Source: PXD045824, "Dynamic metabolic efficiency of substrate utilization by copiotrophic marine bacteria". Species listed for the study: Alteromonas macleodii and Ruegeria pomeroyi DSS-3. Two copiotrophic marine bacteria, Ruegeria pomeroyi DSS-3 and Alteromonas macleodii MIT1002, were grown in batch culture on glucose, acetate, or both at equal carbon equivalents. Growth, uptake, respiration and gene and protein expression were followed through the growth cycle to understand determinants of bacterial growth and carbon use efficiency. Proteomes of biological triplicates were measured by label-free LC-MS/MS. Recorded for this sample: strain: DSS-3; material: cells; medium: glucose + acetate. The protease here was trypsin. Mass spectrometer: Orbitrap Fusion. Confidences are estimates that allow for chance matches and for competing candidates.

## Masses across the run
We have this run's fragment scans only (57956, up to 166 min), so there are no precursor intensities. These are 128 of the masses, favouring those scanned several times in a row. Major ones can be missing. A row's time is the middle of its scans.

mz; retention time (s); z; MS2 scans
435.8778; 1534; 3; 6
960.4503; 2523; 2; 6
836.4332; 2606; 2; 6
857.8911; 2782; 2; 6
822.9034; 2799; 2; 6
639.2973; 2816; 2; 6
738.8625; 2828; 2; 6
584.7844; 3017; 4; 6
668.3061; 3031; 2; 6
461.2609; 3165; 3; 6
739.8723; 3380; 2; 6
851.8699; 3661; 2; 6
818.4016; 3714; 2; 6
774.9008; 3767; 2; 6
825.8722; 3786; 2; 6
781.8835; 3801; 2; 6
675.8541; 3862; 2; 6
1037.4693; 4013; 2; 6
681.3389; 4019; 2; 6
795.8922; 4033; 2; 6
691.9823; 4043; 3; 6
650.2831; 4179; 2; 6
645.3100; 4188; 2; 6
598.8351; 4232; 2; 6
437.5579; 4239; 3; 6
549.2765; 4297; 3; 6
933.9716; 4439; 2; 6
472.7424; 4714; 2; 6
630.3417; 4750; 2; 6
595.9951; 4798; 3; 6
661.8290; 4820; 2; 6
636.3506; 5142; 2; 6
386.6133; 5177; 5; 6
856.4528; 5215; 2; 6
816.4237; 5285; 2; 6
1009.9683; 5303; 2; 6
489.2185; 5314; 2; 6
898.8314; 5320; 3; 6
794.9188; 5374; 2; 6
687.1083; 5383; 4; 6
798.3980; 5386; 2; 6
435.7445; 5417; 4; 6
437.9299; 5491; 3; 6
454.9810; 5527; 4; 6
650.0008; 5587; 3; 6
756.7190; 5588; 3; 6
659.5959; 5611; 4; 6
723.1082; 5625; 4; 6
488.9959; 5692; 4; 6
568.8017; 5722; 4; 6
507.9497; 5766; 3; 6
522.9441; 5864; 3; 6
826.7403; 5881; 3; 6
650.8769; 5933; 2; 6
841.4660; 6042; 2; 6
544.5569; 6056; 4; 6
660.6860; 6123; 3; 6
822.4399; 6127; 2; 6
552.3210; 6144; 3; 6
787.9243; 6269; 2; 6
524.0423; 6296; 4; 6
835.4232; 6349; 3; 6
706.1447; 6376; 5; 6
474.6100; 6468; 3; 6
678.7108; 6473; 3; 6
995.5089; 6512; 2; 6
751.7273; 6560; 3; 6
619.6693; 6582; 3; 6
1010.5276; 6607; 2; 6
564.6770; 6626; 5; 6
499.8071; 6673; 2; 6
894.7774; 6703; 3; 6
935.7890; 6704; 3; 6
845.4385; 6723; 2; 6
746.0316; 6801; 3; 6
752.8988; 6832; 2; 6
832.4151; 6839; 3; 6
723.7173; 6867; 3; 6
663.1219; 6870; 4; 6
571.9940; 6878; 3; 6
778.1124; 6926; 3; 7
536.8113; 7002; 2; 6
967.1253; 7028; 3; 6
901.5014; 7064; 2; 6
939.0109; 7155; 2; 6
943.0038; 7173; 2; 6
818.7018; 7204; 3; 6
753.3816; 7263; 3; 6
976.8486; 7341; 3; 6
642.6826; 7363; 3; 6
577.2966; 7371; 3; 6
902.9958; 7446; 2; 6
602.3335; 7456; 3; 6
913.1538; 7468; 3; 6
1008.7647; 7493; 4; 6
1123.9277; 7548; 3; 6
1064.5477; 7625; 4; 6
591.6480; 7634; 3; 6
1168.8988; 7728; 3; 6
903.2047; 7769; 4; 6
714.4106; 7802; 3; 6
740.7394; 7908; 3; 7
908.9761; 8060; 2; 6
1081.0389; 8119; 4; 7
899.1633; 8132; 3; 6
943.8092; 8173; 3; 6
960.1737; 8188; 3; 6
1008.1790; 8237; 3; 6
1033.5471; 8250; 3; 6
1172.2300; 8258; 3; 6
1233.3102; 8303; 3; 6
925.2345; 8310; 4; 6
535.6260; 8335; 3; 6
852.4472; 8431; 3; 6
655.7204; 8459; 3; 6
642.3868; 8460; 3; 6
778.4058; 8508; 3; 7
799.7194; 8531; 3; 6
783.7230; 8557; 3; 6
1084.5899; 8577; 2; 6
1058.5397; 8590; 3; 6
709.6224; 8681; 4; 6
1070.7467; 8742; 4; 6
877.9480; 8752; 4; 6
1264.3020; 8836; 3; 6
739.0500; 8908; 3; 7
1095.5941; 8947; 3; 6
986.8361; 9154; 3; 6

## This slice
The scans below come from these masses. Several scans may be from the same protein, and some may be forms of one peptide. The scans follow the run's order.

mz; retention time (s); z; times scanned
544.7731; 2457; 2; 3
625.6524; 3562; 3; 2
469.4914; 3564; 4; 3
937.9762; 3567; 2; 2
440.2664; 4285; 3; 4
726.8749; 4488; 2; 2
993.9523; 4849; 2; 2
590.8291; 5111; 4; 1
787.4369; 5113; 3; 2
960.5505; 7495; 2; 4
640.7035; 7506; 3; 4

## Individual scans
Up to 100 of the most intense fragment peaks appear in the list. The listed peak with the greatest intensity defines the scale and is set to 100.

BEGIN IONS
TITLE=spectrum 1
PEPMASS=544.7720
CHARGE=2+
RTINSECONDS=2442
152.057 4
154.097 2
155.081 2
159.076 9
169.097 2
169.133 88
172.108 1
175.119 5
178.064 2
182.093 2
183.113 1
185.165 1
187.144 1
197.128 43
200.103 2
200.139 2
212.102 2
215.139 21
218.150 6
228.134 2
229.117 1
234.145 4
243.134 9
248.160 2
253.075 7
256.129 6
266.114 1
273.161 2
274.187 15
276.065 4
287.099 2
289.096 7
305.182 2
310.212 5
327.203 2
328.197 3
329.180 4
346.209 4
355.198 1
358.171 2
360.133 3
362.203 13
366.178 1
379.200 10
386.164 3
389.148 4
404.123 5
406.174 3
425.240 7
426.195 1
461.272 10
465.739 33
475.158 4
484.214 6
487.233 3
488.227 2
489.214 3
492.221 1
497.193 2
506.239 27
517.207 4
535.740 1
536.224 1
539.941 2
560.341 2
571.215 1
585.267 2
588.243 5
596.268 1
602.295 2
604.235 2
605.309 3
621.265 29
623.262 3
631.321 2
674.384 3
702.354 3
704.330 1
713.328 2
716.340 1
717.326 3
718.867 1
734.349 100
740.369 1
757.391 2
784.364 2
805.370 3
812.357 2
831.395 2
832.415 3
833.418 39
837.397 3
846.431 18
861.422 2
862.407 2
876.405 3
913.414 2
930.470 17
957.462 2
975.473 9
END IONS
Candidates, best first:
  SAPVLDC[Carbamidomethyl]QAK, 0.99
Source protein: Arginine biosynthesis bifunctional protein ArgJ (argJ, Q5LWL6)
Fragment ions:
ion	m/z
y6	734.349
int. PV-CO	169.133
int. PV	197.128
y7	833.418
y8++	465.739
y5	621.265
y4	506.239
y8	930.470
b2	159.076
int. C[Carbamidomethyl]Q	289.096
int. PVLD	425.240
y2	218.150
b3	256.129
int. DC[Carbamidomethyl]Q	404.123
int. PVL	310.212
y3	346.209
int. DC[Carbamidomethyl]QA	475.158
y3-NH3	329.180
int. LDC[Carbamidomethyl]	389.148
int. LDC[Carbamidomethyl]Q	517.207
int. DC[Carbamidomethyl]	276.065
int. C[Carbamidomethyl]QA	360.133
y3-H2O	328.197
y4-NH3	489.214
y6-NH3	717.326
int. PVLDC[Carbamidomethyl]Q	713.328
int. QA	200.103
y4-H2O	488.227
int. AP	169.097
y5-NH3	604.235
a4	327.203
int. PVLDC[Carbamidomethyl]	585.267
y2-H2O	200.139
a3	228.134
int. LD	229.117
b4	355.198
y6-H2O	716.340
int. QA-CO	172.108

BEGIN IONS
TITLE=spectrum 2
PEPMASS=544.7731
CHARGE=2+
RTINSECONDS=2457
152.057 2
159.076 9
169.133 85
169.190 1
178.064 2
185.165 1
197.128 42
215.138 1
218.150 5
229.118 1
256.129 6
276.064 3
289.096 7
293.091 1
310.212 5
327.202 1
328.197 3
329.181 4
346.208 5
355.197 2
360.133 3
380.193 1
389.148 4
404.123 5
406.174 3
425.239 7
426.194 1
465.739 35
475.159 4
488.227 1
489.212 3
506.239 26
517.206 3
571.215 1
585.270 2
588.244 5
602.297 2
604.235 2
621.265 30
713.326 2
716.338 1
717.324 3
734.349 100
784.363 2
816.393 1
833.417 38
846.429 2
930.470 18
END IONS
Same precursor as scan 1 and at about the same time. Recurring here: scan 1's y2, y3, y4, y5, y6, y7, y8 and y8++.
Candidates, best first:
  SAPVLDC[Carbamidomethyl]QAK, 0.99
Source protein: Arginine biosynthesis bifunctional protein ArgJ (argJ, Q5LWL6)
Fragment ions:
ion	m/z
y6	734.349
int. PV-CO	169.133
int. PV	197.128
y7	833.417
y8++	465.739
y5	621.265
y4	506.239
y8	930.470
b2	159.076
int. C[Carbamidomethyl]Q	289.096
int. PVLD	425.239
b3	256.129
y2	218.150
int. DC[Carbamidomethyl]Q	404.123
int. PVL	310.212
y3	346.208
int. DC[Carbamidomethyl]QA	475.159
y3-NH3	329.181
int. LDC[Carbamidomethyl]	389.148
int. C[Carbamidomethyl]QA	360.133
int. LDC[Carbamidomethyl]Q	517.206
int. DC[Carbamidomethyl]	276.064
y3-H2O	328.197
y4-NH3	489.212
y6-NH3	717.324
int. PVLDC[Carbamidomethyl]Q	713.326
y5-NH3	604.235
int. PVLDC[Carbamidomethyl]	585.270
b4	355.197
a4	327.202
int. LD	229.118
y4-H2O	488.227
y6-H2O	716.338
y7-NH3	816.393

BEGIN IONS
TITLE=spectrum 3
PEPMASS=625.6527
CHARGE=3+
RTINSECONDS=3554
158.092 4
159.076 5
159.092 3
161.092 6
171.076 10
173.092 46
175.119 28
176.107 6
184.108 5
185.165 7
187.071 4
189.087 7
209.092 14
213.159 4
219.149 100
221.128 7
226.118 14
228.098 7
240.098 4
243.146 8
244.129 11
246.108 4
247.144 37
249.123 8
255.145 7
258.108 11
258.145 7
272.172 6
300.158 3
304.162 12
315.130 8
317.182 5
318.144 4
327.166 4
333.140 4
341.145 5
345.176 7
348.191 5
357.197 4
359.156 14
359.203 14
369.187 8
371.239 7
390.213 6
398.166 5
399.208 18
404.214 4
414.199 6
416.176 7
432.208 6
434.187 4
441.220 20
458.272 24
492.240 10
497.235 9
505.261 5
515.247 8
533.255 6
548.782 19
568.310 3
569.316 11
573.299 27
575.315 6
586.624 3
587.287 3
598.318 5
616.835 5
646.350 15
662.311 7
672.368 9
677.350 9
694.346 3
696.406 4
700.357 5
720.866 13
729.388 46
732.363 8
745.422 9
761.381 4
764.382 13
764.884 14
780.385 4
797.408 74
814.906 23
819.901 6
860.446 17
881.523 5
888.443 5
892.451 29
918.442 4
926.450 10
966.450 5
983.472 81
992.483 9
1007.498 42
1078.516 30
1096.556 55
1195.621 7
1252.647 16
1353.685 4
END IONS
Candidates, best first:
  VFTSSTGVIGEPMKHER, 0.99
Source protein: Arginine biosynthesis bifunctional protein ArgJ (argJ, Q5LWL6)
Fragment ions:
ion	m/z
a2	219.149
y8	983.472
y6	797.408
y9	1096.556
b2	247.144
y1	175.119
y15++	814.906
y3	441.220
y9++	548.782
y6++	399.208
y11	1252.647
y14++ isotope	764.884
y13++	720.866
y14++	764.382
y2	304.162
y4	569.316
int. TS-H2O	171.076
y7	926.450
y8++	492.240
y12++	677.350
int. FT	249.123
int. TS	189.087
y10	1195.621
int. TGV	258.145
b7-H2O	662.311
int. STG-H2O	228.098
int. FT-CO	221.128
int. STGV	345.176
int. VI-CO	185.165
int. TS-CO	161.092
y5	700.357
y10++	598.318
y16++	888.443
b3	348.191
int. TG	159.076
y8-NH3	966.450
int. GE	187.071
int. PMK	357.197
int. SSTG	333.140
int. STG	246.108
y12	1353.685
int. VI	213.159
y6-NH3	780.385
y1-NH3	158.092
b8-H2O	761.381
Further peaks fit a co-eluting peptide: TAADYGVDVSPR [z=2] - b2 173.092, b3 244.129, y2 272.172, b4 359.156, y3 359.203, y4 458.272, y5 573.299, y6 672.368, y7 729.388, y8 892.451, y10 1078.516

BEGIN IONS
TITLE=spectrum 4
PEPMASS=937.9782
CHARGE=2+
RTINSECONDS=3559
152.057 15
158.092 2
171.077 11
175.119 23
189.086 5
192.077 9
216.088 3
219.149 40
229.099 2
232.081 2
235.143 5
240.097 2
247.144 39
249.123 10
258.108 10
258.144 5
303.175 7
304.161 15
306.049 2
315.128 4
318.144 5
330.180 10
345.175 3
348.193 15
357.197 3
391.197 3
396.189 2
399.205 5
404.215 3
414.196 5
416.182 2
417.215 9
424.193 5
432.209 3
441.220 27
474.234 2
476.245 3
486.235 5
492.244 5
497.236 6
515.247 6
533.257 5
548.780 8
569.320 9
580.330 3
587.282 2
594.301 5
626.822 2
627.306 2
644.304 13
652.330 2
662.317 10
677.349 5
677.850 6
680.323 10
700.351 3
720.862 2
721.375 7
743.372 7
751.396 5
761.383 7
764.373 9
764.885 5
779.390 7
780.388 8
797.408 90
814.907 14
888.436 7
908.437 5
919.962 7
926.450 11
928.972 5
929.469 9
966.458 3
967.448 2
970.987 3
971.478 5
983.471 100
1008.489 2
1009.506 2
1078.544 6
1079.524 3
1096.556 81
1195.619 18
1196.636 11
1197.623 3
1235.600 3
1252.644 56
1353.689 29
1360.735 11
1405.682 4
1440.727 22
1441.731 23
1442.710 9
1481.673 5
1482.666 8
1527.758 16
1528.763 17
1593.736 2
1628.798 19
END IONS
The same neutral mass as scan 3, in a different charge state and at about the same time. Shared peaks include that scan's y10, y11, y12, y12++, y13++, y14++, y15++ and y16++.
Candidates, best first:
  VFTSSTGVIGEPMKHER, 0.99
Source protein: Arginine biosynthesis bifunctional protein ArgJ (argJ, Q5LWL6)
Fragment ions:
ion	m/z
y8	983.471
y6	797.408
y9	1096.556
y11	1252.644
a2	219.149
b2	247.144
y12	1353.689
y3	441.220
y1	175.119
y13 isotope	1441.731
y13	1440.727
y15	1628.798
y10	1195.619
y14 isotope	1528.763
y14	1527.758
y2	304.161
b3	348.193
y15++	814.907
y7	926.450
int. TS-H2O	171.077
int. FT	249.123
b7-H2O	662.317
b3-H2O	330.180
b7	680.323
precursor-NH3++	929.469
y4	569.320
b4-H2O	417.215
y14++	764.373
y6-NH3	780.388
y9++	548.780
b8-H2O	761.383
y16++	888.436
b8	779.390
y12++ isotope	677.850
b11	1078.544
precursor-H2O++	928.972
y7-H2O	908.437
y12++	677.349
int. TGV	258.144
int. EPMK	486.235
a8	751.396
int. TS	189.086
y8++	492.244
y3-NH3	424.193
int. PMK	357.197
y9-NH3	1079.524
y5	700.351
int. STGV	345.175
y8-NH3	966.458
y13++	720.862
int. PM	229.099
a7	652.330
y11++	626.822
y1-NH3	158.092

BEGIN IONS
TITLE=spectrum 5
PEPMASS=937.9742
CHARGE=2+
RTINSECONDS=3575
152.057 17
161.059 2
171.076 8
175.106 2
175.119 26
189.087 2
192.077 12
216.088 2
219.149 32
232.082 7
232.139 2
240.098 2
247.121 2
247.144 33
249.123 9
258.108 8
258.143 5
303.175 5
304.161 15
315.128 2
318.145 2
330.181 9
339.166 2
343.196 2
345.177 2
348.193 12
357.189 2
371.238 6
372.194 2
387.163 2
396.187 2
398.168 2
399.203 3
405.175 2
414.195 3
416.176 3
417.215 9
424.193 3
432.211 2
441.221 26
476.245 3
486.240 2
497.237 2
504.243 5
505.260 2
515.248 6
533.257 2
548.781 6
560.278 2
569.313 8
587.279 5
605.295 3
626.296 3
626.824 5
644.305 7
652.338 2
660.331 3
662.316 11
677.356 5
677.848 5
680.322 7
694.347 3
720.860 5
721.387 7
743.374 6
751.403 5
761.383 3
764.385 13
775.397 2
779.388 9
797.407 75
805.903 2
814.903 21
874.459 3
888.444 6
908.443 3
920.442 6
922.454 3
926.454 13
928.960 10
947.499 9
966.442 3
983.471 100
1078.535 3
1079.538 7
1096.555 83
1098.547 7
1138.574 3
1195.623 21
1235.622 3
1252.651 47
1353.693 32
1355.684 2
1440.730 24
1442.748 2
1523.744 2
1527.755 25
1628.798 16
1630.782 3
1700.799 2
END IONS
Same neutral mass as scan 3, in a different charge state and at about the same time. Recurring here: that scan's y10, y11, y12, y12++, y13++, y14++, y15++ and y16++.
Candidates, best first:
  VFTSSTGVIGEPMKHER, 0.99
Source protein: Arginine biosynthesis bifunctional protein ArgJ (argJ, Q5LWL6)
Fragment ions:
ion	m/z
y8	983.471
y9	1096.555
y6	797.407
y11	1252.651
b2	247.144
a2	219.149
y12	1353.693
y3	441.221
y1	175.119
y14	1527.755
y13	1440.730
y15++	814.903
y10	1195.623
y15	1628.798
y2	304.161
y14++	764.385
y7	926.454
b3	348.193
b7-H2O	662.316
precursor-H2O++	928.960
b4-H2O	417.215
b3-H2O	330.181
int. FT	249.123
b8	779.388
y4	569.313
int. TS-H2O	171.076
b7	680.322
y9-NH3	1079.538
y16++	888.444
y9++	548.781
a8	751.403
b5-H2O	504.243
int. TGV	258.143
y11++	626.824
y13++	720.860
y12++	677.356
y8-NH3	966.442
y11-NH3	1235.622
y3-NH3	424.193
y7-H2O	908.443
b8-H2O	761.383
b6-H2O	605.295
b11	1078.535
b9-H2O	874.459
y15-H2O++	805.903
int. EPMK	486.240
b16	1700.799
int. STGV	345.177
int. TS	189.087

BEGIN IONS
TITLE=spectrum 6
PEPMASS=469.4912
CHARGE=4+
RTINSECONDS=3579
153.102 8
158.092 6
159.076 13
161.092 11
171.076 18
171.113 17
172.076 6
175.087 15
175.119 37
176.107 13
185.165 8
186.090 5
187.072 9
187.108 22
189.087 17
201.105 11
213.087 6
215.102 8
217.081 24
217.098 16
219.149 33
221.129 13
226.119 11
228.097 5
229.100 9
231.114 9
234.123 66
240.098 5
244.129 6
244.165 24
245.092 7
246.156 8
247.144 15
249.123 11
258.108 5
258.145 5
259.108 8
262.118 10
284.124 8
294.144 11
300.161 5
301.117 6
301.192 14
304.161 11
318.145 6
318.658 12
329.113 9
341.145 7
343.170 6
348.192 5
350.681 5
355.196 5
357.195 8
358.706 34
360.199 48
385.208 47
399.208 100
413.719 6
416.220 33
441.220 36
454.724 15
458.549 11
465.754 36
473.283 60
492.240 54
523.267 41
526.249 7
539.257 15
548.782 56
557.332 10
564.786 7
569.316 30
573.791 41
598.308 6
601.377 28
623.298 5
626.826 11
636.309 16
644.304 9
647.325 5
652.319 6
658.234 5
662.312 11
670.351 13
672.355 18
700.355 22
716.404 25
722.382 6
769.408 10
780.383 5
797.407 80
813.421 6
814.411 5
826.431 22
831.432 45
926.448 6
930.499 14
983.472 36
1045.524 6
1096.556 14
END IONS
The same neutral mass as scan 3, in a different charge state and at about the same time. The peaks in common include scan 3's y5, y6, y6++, y7, y8, y8++, y9 and y9++.
Candidates, best first:
  VFTSSTGVIGEPMKHER, 0.99
Source protein: Arginine biosynthesis bifunctional protein ArgJ (argJ, Q5LWL6)
Fragment ions:
ion	m/z
y6++	399.208
y6	797.407
y5+++	234.123
y9++	548.782
y8++	492.240
y1	175.119
y3	441.220
y8	983.472
a2	219.149
y4	569.316
y5	700.355
b2	247.144
y7-H2O++	454.724
y9	1096.556
y11++	626.826
y2	304.161
b7-H2O	662.312
int. GEP	284.124
int. PMK	357.195
y1-NH3	158.092
y7	926.448
y6-NH3	780.383
b3	348.192
y5++	350.681
int. TGV	258.145
b6	623.298
Further peaks fit a co-eluting peptide: NFTDVDDKINAR [z=3] - y2 246.156, b2 262.118, y3 360.199, y4 473.283, y5 601.377, y6 716.404, y7 831.432, y8 930.499, y9 1045.524

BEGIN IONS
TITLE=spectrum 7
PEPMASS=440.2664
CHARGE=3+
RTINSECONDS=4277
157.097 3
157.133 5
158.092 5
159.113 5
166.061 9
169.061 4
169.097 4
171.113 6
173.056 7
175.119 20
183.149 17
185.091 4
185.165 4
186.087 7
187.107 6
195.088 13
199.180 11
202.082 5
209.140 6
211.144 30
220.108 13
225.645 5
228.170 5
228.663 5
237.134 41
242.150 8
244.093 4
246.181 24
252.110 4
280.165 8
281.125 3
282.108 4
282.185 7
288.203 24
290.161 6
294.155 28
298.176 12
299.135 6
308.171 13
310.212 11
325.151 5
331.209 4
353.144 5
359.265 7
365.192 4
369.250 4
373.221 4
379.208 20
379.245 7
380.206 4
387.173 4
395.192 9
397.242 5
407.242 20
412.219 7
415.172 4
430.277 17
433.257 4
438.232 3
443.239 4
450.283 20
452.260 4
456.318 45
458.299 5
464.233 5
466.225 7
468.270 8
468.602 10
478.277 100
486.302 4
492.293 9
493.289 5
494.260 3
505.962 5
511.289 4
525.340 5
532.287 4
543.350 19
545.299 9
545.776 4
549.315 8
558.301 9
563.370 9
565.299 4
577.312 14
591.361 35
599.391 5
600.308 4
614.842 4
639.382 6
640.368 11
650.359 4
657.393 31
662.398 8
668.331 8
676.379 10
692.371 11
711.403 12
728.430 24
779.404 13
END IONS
Candidates, best first:
  VHGLAIANSPLVK, 0.99
Source protein: Arginine biosynthesis bifunctional protein ArgJ (argJ, Q5LWL6)
Fragment ions:
ion	m/z
b5	478.277
y4	456.318
b2	237.134
b6	591.361
y6	657.393
int. PL	211.144
b3	294.155
y2	246.181
y7	728.430
b4	407.242
int. HGLA	379.208
a5	450.283
y5	543.350
int. PL-CO	183.149
int. HGL	308.171
int. HG	195.088
int. SPL	298.176
y7-NH3	711.403
int. PLV	310.212
y6-NH3	640.368
a6	563.370
int. SPL-H2O	280.165
int. GLA	242.150
b7	662.398
int. NSPL	412.219
a4	379.245
int. AN	186.087
y3	359.265
y6-H2O	639.382
int. GL	171.113
a2	209.140
int. NSP	299.135
y5-H2O	525.340
y4++	228.663
int. NS	202.082
y2-H2O	228.170
int. SPLV	397.242
int. AN-CO	158.092
int. SP	185.091
int. LAIA	369.250
int. SP-CO	157.097
int. NSP-H2O	281.125

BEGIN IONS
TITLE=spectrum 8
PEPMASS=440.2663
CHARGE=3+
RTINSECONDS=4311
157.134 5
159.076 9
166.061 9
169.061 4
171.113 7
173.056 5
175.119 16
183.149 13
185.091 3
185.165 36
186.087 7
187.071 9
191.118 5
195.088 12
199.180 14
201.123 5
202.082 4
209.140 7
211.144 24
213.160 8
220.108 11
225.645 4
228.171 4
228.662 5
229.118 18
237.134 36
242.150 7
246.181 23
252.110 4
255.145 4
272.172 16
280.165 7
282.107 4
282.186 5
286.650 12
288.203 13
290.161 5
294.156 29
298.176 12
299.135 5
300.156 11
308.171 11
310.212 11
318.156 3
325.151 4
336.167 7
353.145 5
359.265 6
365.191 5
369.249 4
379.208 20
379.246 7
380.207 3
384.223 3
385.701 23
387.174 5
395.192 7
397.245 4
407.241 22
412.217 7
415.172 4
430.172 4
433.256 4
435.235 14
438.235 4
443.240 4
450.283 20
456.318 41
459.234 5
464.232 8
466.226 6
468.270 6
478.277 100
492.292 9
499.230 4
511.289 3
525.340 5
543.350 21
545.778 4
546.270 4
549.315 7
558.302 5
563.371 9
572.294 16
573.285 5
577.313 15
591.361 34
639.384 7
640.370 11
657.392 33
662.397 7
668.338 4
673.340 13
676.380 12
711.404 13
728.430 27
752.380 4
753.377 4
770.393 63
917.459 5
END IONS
The same precursor as scan 7. Shared peaks include that scan's b7, y2, y3, y4, y4++, y5, y6 and y7.
Candidates, best first:
  VHGLAIANSPLVK, 0.99
Source protein: Arginine biosynthesis bifunctional protein ArgJ (argJ, Q5LWL6)
Fragment ions:
ion	m/z
b5	478.277
y4	456.318
b2	237.134
b6	591.361
y6	657.392
b3	294.156
y7	728.430
y2	246.181
b4	407.241
y5	543.350
int. HGLA	379.208
a5	450.283
y7-NH3	711.404
int. SPL	298.176
int. HGL	308.171
y6-NH3	640.370
int. PLV	310.212
b7	662.397
a4	379.246
int. GLA	242.150
int. NSPL	412.217
int. SPL-H2O	280.165
y6-H2O	639.384
a2	209.140
y3	359.265
y5-H2O	525.340
int. NSP	299.135
y4++	228.662
int. SPLV	397.245
int. LAIA	369.249
y2-H2O	228.171
b8-NH3++	380.207
Further peaks fit a co-eluting peptide: VLDAFPTHYPR [z=3] - y1 175.119, b2 213.160, y2 272.172, y3 435.235, y4 572.294, y5 673.340, y6 770.393, y7 917.459

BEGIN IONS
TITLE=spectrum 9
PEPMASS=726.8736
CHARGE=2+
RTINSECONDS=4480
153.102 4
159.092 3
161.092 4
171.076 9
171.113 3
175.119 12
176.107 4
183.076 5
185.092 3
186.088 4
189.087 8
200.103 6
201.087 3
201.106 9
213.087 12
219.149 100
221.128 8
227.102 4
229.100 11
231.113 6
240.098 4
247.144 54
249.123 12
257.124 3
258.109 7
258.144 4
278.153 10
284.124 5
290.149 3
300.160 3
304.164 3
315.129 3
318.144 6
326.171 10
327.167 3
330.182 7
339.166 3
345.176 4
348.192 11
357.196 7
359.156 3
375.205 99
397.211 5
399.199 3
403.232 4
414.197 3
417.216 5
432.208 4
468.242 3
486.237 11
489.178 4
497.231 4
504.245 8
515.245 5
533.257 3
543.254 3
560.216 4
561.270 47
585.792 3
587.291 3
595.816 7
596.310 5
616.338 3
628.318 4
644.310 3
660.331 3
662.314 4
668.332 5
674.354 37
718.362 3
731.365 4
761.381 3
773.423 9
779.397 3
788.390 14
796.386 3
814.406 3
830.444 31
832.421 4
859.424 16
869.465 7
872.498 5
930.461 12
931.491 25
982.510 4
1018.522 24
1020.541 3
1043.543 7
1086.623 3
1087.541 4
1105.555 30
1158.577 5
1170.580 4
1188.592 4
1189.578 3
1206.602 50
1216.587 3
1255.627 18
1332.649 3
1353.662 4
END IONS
Compared with scan 5, the neutral mass is about 422.20 Da lighter. Shared peaks include that scan's b2, b3 and b8. Moved by the same mass: scan 5's y6 to 375.205 (y3 here), y7 to 504.245 (y4 here), y8 to 561.270 (y5 here), y9 to 674.354 (y6 here), y10 to 773.423 (y7 here).
Candidates, best first:
  VFTSSTGVIGEPMK, 0.99
Source protein: Arginine biosynthesis bifunctional protein ArgJ (argJ, Q5LWL6)
Fragment ions:
ion	m/z
a2	219.149
y3	375.205
b2	247.144
y12	1206.602
y5	561.270
y6	674.354
y8	830.444
y11	1105.555
y9	931.491
y10	1018.522
int. FT	249.123
b3	348.192
int. PM	229.100
y4-H2O	486.237
y2	278.153
int. TS-H2O	171.076
y7	773.423
int. PM-CO	201.106
int. FT-CO	221.128
y4	504.245
int. TS	189.087
b3-H2O	330.182
y3-H2O	357.196
int. FT-H2O	231.113
b4-H2O	417.216
y13-H2O++	668.332
int. IGEP	397.211
int. GEP	284.124
int. TS-CO	161.092
y13	1353.662
y12-H2O	1188.592
y11-H2O	1087.541
int. STGV	345.176
int. EP	227.102
int. TGV	258.144
b7-H2O	662.314
b8	779.397
y5-H2O	543.254
int. IG	171.113
b8-H2O	761.381
precursor-NH3++	718.362
y12-NH3	1189.578

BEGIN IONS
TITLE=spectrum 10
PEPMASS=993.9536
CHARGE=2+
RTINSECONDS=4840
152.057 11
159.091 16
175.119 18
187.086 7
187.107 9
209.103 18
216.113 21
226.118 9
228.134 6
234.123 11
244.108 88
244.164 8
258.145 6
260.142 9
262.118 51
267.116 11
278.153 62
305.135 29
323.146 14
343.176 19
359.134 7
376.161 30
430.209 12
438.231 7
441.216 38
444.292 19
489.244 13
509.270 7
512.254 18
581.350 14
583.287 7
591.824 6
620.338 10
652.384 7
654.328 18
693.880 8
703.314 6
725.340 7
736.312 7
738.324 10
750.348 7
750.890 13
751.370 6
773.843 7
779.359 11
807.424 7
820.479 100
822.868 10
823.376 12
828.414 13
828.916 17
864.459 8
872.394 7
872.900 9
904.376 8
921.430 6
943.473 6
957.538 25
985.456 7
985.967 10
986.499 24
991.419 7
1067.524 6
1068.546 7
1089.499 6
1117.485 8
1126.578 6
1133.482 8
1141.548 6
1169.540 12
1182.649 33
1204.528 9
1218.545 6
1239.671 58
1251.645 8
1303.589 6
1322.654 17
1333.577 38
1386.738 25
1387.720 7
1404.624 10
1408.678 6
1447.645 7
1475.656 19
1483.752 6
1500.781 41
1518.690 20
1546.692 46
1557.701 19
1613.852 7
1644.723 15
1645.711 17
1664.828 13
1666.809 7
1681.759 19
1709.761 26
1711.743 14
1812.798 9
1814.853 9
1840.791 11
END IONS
Candidates, best first:
  GWVSPNYREEDAAAYMK, 0.99
Source protein: Arginine biosynthesis bifunctional protein ArgJ (argJ, Q5LWL6)
Fragment ions:
ion	m/z
b2	244.108
y2	278.153
b14	1546.692
y3	441.216
b11	1333.577
b15	1709.761
a2	216.113
a14	1518.690
b3	343.176
a15	1681.759
b13	1475.656
y13	1557.701
y4	512.254
y6	654.328
Imm-W	159.091
y14	1644.723
y14++ isotope	823.376
b4	430.209
b16	1840.791
y13++	779.359
y14++	822.868
b13++	738.324
b12	1404.624
y2-H2O	260.142
a16	1812.798
y15++ isotope	872.900
y5	583.287
b14++	773.843
y15++	872.394
b9	1089.499
b10	1218.545

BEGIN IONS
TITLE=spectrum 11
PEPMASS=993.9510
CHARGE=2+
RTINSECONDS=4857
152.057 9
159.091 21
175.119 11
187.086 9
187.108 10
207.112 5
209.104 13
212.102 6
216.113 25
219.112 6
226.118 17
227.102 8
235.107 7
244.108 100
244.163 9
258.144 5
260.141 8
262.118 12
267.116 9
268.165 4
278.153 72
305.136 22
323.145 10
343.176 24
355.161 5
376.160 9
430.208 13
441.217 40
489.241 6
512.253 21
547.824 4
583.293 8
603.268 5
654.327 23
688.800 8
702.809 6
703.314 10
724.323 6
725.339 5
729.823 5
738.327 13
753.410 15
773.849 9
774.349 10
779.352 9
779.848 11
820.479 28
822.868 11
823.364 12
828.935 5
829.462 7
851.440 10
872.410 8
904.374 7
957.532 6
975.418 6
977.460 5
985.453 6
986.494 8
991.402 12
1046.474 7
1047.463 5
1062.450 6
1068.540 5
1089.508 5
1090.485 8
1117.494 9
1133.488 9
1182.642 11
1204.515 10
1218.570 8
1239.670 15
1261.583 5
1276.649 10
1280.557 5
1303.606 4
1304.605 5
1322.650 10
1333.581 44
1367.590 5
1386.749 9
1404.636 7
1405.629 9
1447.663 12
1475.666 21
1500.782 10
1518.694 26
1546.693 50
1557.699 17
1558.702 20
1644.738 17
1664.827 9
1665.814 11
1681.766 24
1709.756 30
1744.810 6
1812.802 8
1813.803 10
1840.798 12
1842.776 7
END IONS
Same precursor as scan 10 and at about the same time. Recurring here: that scan's y4, y5, y6, y13, y13++, y14, y14++ and y15++.
Candidates, best first:
  GWVSPNYREEDAAAYMK, 0.99
Source protein: Arginine biosynthesis bifunctional protein ArgJ (argJ, Q5LWL6)
Fragment ions:
ion	m/z
b2	244.108
y2	278.153
b14	1546.693
b11	1333.581
y3	441.217
b15	1709.756
a14	1518.694
a2	216.113
a15	1681.766
b3	343.176
y6	654.327
b13	1475.666
Imm-W	159.091
y4	512.253
y13 isotope	1558.702
y14	1644.738
y13	1557.699
b4	430.208
b13++	738.327
y14++ isotope	823.364
b16	1840.798
a13	1447.663
y14++	822.868
y13++ isotope	779.848
int. VS	187.108
b14++ isotope	774.349
a16 isotope	1813.803
b12++ isotope	703.314
y13++	779.352
b14++	773.849
y5	583.293
a16	1812.802
y2-H2O	260.141
y15++	872.410
int. AY	235.107
b12++	702.809
int. PN	212.102
int. AY-CO	207.112
b9	1089.508
b13-NH3++	729.823

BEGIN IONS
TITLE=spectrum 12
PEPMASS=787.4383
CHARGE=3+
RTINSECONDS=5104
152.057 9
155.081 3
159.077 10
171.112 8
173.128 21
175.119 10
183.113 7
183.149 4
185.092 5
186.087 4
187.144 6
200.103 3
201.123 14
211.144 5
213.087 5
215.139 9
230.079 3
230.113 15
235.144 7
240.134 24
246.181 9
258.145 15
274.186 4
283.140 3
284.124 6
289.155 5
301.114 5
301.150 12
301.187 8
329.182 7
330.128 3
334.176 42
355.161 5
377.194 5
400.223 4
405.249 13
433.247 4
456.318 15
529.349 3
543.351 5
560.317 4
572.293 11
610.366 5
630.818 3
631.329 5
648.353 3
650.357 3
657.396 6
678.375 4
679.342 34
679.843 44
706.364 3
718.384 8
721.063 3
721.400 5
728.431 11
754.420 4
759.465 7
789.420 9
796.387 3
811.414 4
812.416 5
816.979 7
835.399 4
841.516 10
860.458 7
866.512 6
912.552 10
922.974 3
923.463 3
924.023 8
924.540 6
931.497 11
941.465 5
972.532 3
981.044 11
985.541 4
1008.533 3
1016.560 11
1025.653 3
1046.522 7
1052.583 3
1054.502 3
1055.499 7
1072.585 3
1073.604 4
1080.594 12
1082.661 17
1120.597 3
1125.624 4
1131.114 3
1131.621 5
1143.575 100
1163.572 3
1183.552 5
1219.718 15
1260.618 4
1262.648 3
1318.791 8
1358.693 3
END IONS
Relative to scan 7, the neutral mass is about 1041.52 Da heavier. Shared peaks include that scan's y2, y4, y5, y6 and y7.
Candidates, best first:
  VTGAANDVDAKVHGLAIANSPLVK, 0.99
Source protein: Arginine biosynthesis bifunctional protein ArgJ (argJ, Q5LWL6)
Fragment ions:
ion	m/z
b3-H2O	240.134
a2	173.128
y11	1082.661
int. TGA	230.113
y4	456.318
y12	1219.718
b3	258.145
b2	201.123
y22++	1080.594
int. TGAA	301.150
y19++	981.044
y7	728.431
y20++	1016.560
y9	912.552
y8	841.516
y2	246.181
a4	301.187
y18++	924.023
y13	1318.791
b4	329.182
b2-H2O	183.113
y16++	816.979
y15++	759.465
y6	657.396
y17++	866.512
y12++	610.366
int. AND	301.114
y5	543.351
y23++ isotope	1131.621
b13-H2O	1260.618
y23+++	754.420
b5	400.223
b13-H2O++	630.818
int. GAA	200.103
y19-NH3++	972.532
y10	1025.653
int. DVD	330.128
y23++	1131.114

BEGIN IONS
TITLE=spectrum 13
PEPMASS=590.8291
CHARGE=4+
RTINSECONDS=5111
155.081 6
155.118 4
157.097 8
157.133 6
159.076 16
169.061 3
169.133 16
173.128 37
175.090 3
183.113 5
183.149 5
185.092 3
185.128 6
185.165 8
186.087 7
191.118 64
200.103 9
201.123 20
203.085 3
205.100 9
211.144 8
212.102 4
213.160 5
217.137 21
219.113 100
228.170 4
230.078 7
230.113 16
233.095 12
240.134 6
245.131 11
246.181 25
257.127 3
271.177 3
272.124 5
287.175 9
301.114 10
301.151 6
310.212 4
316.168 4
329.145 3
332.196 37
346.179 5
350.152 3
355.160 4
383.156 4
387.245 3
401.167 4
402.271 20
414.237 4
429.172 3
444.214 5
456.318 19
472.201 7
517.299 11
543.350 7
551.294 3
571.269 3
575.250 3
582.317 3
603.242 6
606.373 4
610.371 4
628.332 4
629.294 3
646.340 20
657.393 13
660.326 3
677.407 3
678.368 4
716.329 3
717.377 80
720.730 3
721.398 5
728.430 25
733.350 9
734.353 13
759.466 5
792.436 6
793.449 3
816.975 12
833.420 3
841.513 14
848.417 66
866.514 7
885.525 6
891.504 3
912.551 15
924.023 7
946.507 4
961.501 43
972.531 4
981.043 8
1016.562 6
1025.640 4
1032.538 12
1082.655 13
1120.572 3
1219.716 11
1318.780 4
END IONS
Same neutral mass as scan 12, at another charge and at about the same time. The peaks in common include scan 12's y12, y13, y15++, y16++, y17++, y18++, y19++ and y20++.
Candidates, best first:
  VTGAANDVDAKVHGLAIANSPLVK, 0.99
Source protein: Arginine biosynthesis bifunctional protein ArgJ (argJ, Q5LWL6)
Fragment ions:
ion	m/z
a2	173.128
y7	728.430
y2	246.181
b2	201.123
y4	456.318
int. TGA	230.113
y9	912.551
y8	841.513
y11	1082.655
y6	657.393
y16++	816.975
y12	1219.716
int. AND	301.114
int. GAA	200.103
y19++	981.043
y17++	866.514
y18++	924.023
y5	543.350
b3-H2O	240.134
y20++	1016.562
int. TGAA	301.151
y15++	759.466
b2-H2O	183.113
y2-H2O	228.170
y13	1318.780
int. TGA-H2O	212.102
y10	1025.640
int. VDAK	414.237
int. PLV	310.212
int. DVDA	401.167
y19-NH3++	972.531
int. NDV	329.145
b7	629.294
y22+++	720.730

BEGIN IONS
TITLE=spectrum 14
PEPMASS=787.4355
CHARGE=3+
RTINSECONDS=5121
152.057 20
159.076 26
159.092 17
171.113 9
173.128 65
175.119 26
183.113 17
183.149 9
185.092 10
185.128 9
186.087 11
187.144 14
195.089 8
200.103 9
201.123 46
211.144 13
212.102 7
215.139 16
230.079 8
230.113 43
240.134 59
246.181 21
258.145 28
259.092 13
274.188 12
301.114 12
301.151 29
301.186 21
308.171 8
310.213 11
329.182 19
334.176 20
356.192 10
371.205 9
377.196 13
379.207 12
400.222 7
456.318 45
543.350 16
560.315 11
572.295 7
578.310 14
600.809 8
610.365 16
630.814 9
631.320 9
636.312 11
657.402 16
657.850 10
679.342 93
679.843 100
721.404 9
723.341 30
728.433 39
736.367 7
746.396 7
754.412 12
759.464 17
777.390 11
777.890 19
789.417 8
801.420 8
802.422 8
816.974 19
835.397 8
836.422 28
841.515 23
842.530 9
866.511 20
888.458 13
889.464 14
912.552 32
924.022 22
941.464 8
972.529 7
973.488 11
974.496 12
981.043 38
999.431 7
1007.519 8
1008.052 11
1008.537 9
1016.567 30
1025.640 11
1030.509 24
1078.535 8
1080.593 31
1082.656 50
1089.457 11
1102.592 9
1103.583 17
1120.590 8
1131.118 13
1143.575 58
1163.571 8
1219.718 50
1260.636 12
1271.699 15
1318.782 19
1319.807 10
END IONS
Same neutral mass as scan 13, at another charge and at about the same time. Shared peaks include scan 13's y12, y13, y15++, y16++, y17++, y18++, y19++ and y20++.
Candidates, best first:
  VTGAANDVDAKVHGLAIANSPLVK, 0.99
Source protein: Arginine biosynthesis bifunctional protein ArgJ (argJ, Q5LWL6)
Fragment ions:
ion	m/z
a2	173.128
b3-H2O	240.134
y11	1082.656
y12	1219.718
b2	201.123
y4	456.318
int. TGA	230.113
y7	728.433
y19++	981.043
y9	912.552
y22++	1080.593
y20++	1016.567
int. TGAA	301.151
b3	258.145
int. TG	159.076
y8	841.515
y18++	924.022
y2	246.181
a4	301.186
y17++	866.511
b4	329.182
y16++	816.974
y13	1318.782
b2-H2O	183.113
y15++	759.464
y5	543.350
y12++	610.365
y23++	1131.118
int. PL	211.144
int. AND	301.114
int. HGLA	379.207
b13-H2O	1260.636
y23+++	754.412
y10	1025.640
y20-NH3++	1008.052
int. PLV	310.213
int. AN	186.087
int. SP	185.092
int. PL-CO	183.149
int. LA	185.128
int. GL	171.113
int. GAA	200.103
b13-NH3++	631.320
b13-H2O++	630.814
int. ND	230.079
int. HG	195.089
int. HGL	308.171
b5	400.222
int. TGA-H2O	212.102
y19-NH3++	972.529

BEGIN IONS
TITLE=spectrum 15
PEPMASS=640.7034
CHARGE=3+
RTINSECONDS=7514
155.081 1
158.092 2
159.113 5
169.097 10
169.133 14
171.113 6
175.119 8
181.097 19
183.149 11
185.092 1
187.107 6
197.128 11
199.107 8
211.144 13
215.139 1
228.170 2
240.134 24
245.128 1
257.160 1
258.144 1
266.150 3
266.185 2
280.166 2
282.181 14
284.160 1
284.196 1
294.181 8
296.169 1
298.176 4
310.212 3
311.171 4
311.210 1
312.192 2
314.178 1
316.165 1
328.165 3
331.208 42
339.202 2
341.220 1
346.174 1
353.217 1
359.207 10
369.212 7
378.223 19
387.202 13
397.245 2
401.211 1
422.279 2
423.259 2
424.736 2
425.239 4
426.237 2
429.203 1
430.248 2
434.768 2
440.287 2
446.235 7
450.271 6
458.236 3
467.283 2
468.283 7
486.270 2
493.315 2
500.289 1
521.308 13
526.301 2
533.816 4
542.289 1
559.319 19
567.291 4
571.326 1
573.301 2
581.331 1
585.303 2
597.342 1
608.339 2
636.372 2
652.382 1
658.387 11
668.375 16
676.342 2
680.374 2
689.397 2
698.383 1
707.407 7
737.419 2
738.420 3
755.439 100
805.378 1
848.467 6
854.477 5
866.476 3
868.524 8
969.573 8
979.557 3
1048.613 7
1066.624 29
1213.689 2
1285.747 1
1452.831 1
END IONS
Candidates, best first:
  VSPLAPAAFPTLPVIDGVR, 0.99
Source protein: Arginine biosynthesis bifunctional protein ArgJ (argJ, Q5LWL6)
Fragment ions:
ion	m/z
y7	755.439
y3	331.208
y10	1066.624
int. APA	240.134
y5	559.319
int. PT-H2O	181.097
y7++	378.223
int. PLA	282.181
int. PV-CO	169.133
int. PLAPAA	521.308
int. PAAF	387.202
int. PL	211.144
int. PL-CO	183.149
y6	658.387
int. PV	197.128
b2-H2O	169.097
y9	969.573
int. PT	199.107
y1	175.119
int. PTL-H2O	294.181
y8	868.524
int. SPLA	369.212
y4	446.235
b5	468.283
y10-H2O	1048.613
b8	707.407
int. PT-CO	171.113
b5-H2O	450.271
b2	187.107
a2	159.113
b9	854.477
int. SPL	298.176
int. PVID	425.239
y10++	533.816
int. APAA	311.171
b3-H2O	266.150
int. FPT-H2O	328.165
int. LPV	310.212
y7-NH3	738.420
y11	1213.689
b4	397.245
y8++	434.768
y5++	280.166
int. PTL	312.192
b7	636.372
a5	440.287
int. PAAFPT	585.303
y1-NH3	158.092
b8-H2O	689.397
int. FP	245.128
b3	284.160
y14	1452.831
int. TL	215.139
y5-NH3	542.289
y2-NH3	257.160
y3-NH3	314.178
int. SP	185.092
int. AFP	316.165
int. LAPA	353.217
int. PVIDGV	581.331
int. FPT	346.174

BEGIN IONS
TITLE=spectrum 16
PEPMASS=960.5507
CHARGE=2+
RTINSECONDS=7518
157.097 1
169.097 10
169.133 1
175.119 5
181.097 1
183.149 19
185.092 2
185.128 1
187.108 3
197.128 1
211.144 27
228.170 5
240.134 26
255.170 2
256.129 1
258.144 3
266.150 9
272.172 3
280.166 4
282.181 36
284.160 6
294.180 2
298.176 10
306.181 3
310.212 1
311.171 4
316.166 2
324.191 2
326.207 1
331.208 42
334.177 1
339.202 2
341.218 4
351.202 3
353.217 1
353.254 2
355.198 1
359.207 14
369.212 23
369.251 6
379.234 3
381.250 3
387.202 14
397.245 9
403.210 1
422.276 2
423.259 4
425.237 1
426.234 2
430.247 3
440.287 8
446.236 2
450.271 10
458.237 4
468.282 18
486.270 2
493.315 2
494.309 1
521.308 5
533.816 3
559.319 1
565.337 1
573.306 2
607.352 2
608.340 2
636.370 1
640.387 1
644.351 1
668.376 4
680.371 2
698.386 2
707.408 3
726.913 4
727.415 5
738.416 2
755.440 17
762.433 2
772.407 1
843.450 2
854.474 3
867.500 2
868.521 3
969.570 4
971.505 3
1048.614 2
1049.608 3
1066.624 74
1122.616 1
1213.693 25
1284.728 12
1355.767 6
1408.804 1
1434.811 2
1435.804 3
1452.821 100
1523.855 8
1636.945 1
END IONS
Same neutral mass as scan 15, at another charge and at about the same time. The peaks in common include that scan's y5, y7, y8, y9, y10, y10++, y11 and y14.
Candidates, best first:
  VSPLAPAAFPTLPVIDGVR, 0.99
Source protein: Arginine biosynthesis bifunctional protein ArgJ (argJ, Q5LWL6)
Fragment ions:
ion	m/z
y14	1452.821
y10	1066.624
y3	331.208
int. PLA	282.181
int. PL	211.144
int. APA	240.134
y11	1213.693
int. SPLA	369.212
int. PL-CO	183.149
b5	468.282
y7	755.440
int. PAAF	387.202
y12	1284.728
b2-H2O	169.097
int. SPL	298.176
b5-H2O	450.271
b4	397.245
b3-H2O	266.150
y15	1523.855
a5	440.287
y13	1355.767
b3	284.160
a4	369.251
y1	175.119
int. PLAPAA	521.308
y14++ isotope	727.415
int. APAA	311.171
y14++	726.913
y9	969.570
int. SPL-H2O	280.166
b4-H2O	379.234
y8	868.521
b8	707.408
y14-NH3	1435.804
b2	187.108
y10-H2O isotope	1049.608
b9	854.474
y10++	533.816
y4	446.236
y15++	762.433
y14-H2O	1434.811
int. SP	185.092
y10-H2O	1048.614
y17++	867.500
y7-NH3	738.416
int. AFP	316.166
y11++	607.352
int. GV	157.097
y16	1636.945
y5	559.319
int. LAPA	353.217
b7	636.370
int. PV	197.128
b6	565.337
int. PVID	425.237
int. LA	185.128
int. PV-CO	169.133
int. LPV	310.212

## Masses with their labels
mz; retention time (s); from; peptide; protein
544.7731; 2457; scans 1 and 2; SAPVLDC[Carbamidomethyl]QAK; argJ
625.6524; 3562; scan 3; VFTSSTGVIGEPMKHER; argJ
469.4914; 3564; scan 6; VFTSSTGVIGEPMKHER; argJ
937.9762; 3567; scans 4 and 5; VFTSSTGVIGEPMKHER; argJ
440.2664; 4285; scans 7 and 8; VHGLAIANSPLVK; argJ
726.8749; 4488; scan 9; VFTSSTGVIGEPMK; argJ
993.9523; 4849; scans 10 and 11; GWVSPNYREEDAAAYMK; argJ
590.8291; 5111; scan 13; VTGAANDVDAKVHGLAIANSPLVK; argJ
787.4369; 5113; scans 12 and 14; VTGAANDVDAKVHGLAIANSPLVK; argJ
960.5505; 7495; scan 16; VSPLAPAAFPTLPVIDGVR; argJ
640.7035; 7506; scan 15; VSPLAPAAFPTLPVIDGVR; argJ

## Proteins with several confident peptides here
- Scans 1, 2, 3, 4, 5, 6, 7, 8, 9, 10, 11, 12, 13, 14, 15 and 16: 7 peptides of Arginine biosynthesis bifunctional protein ArgJ (argJ, Q5LWL6). These scans cover residues 7-25, 63-72, 120-136, 290-313 and 355-371 of its 408 residues.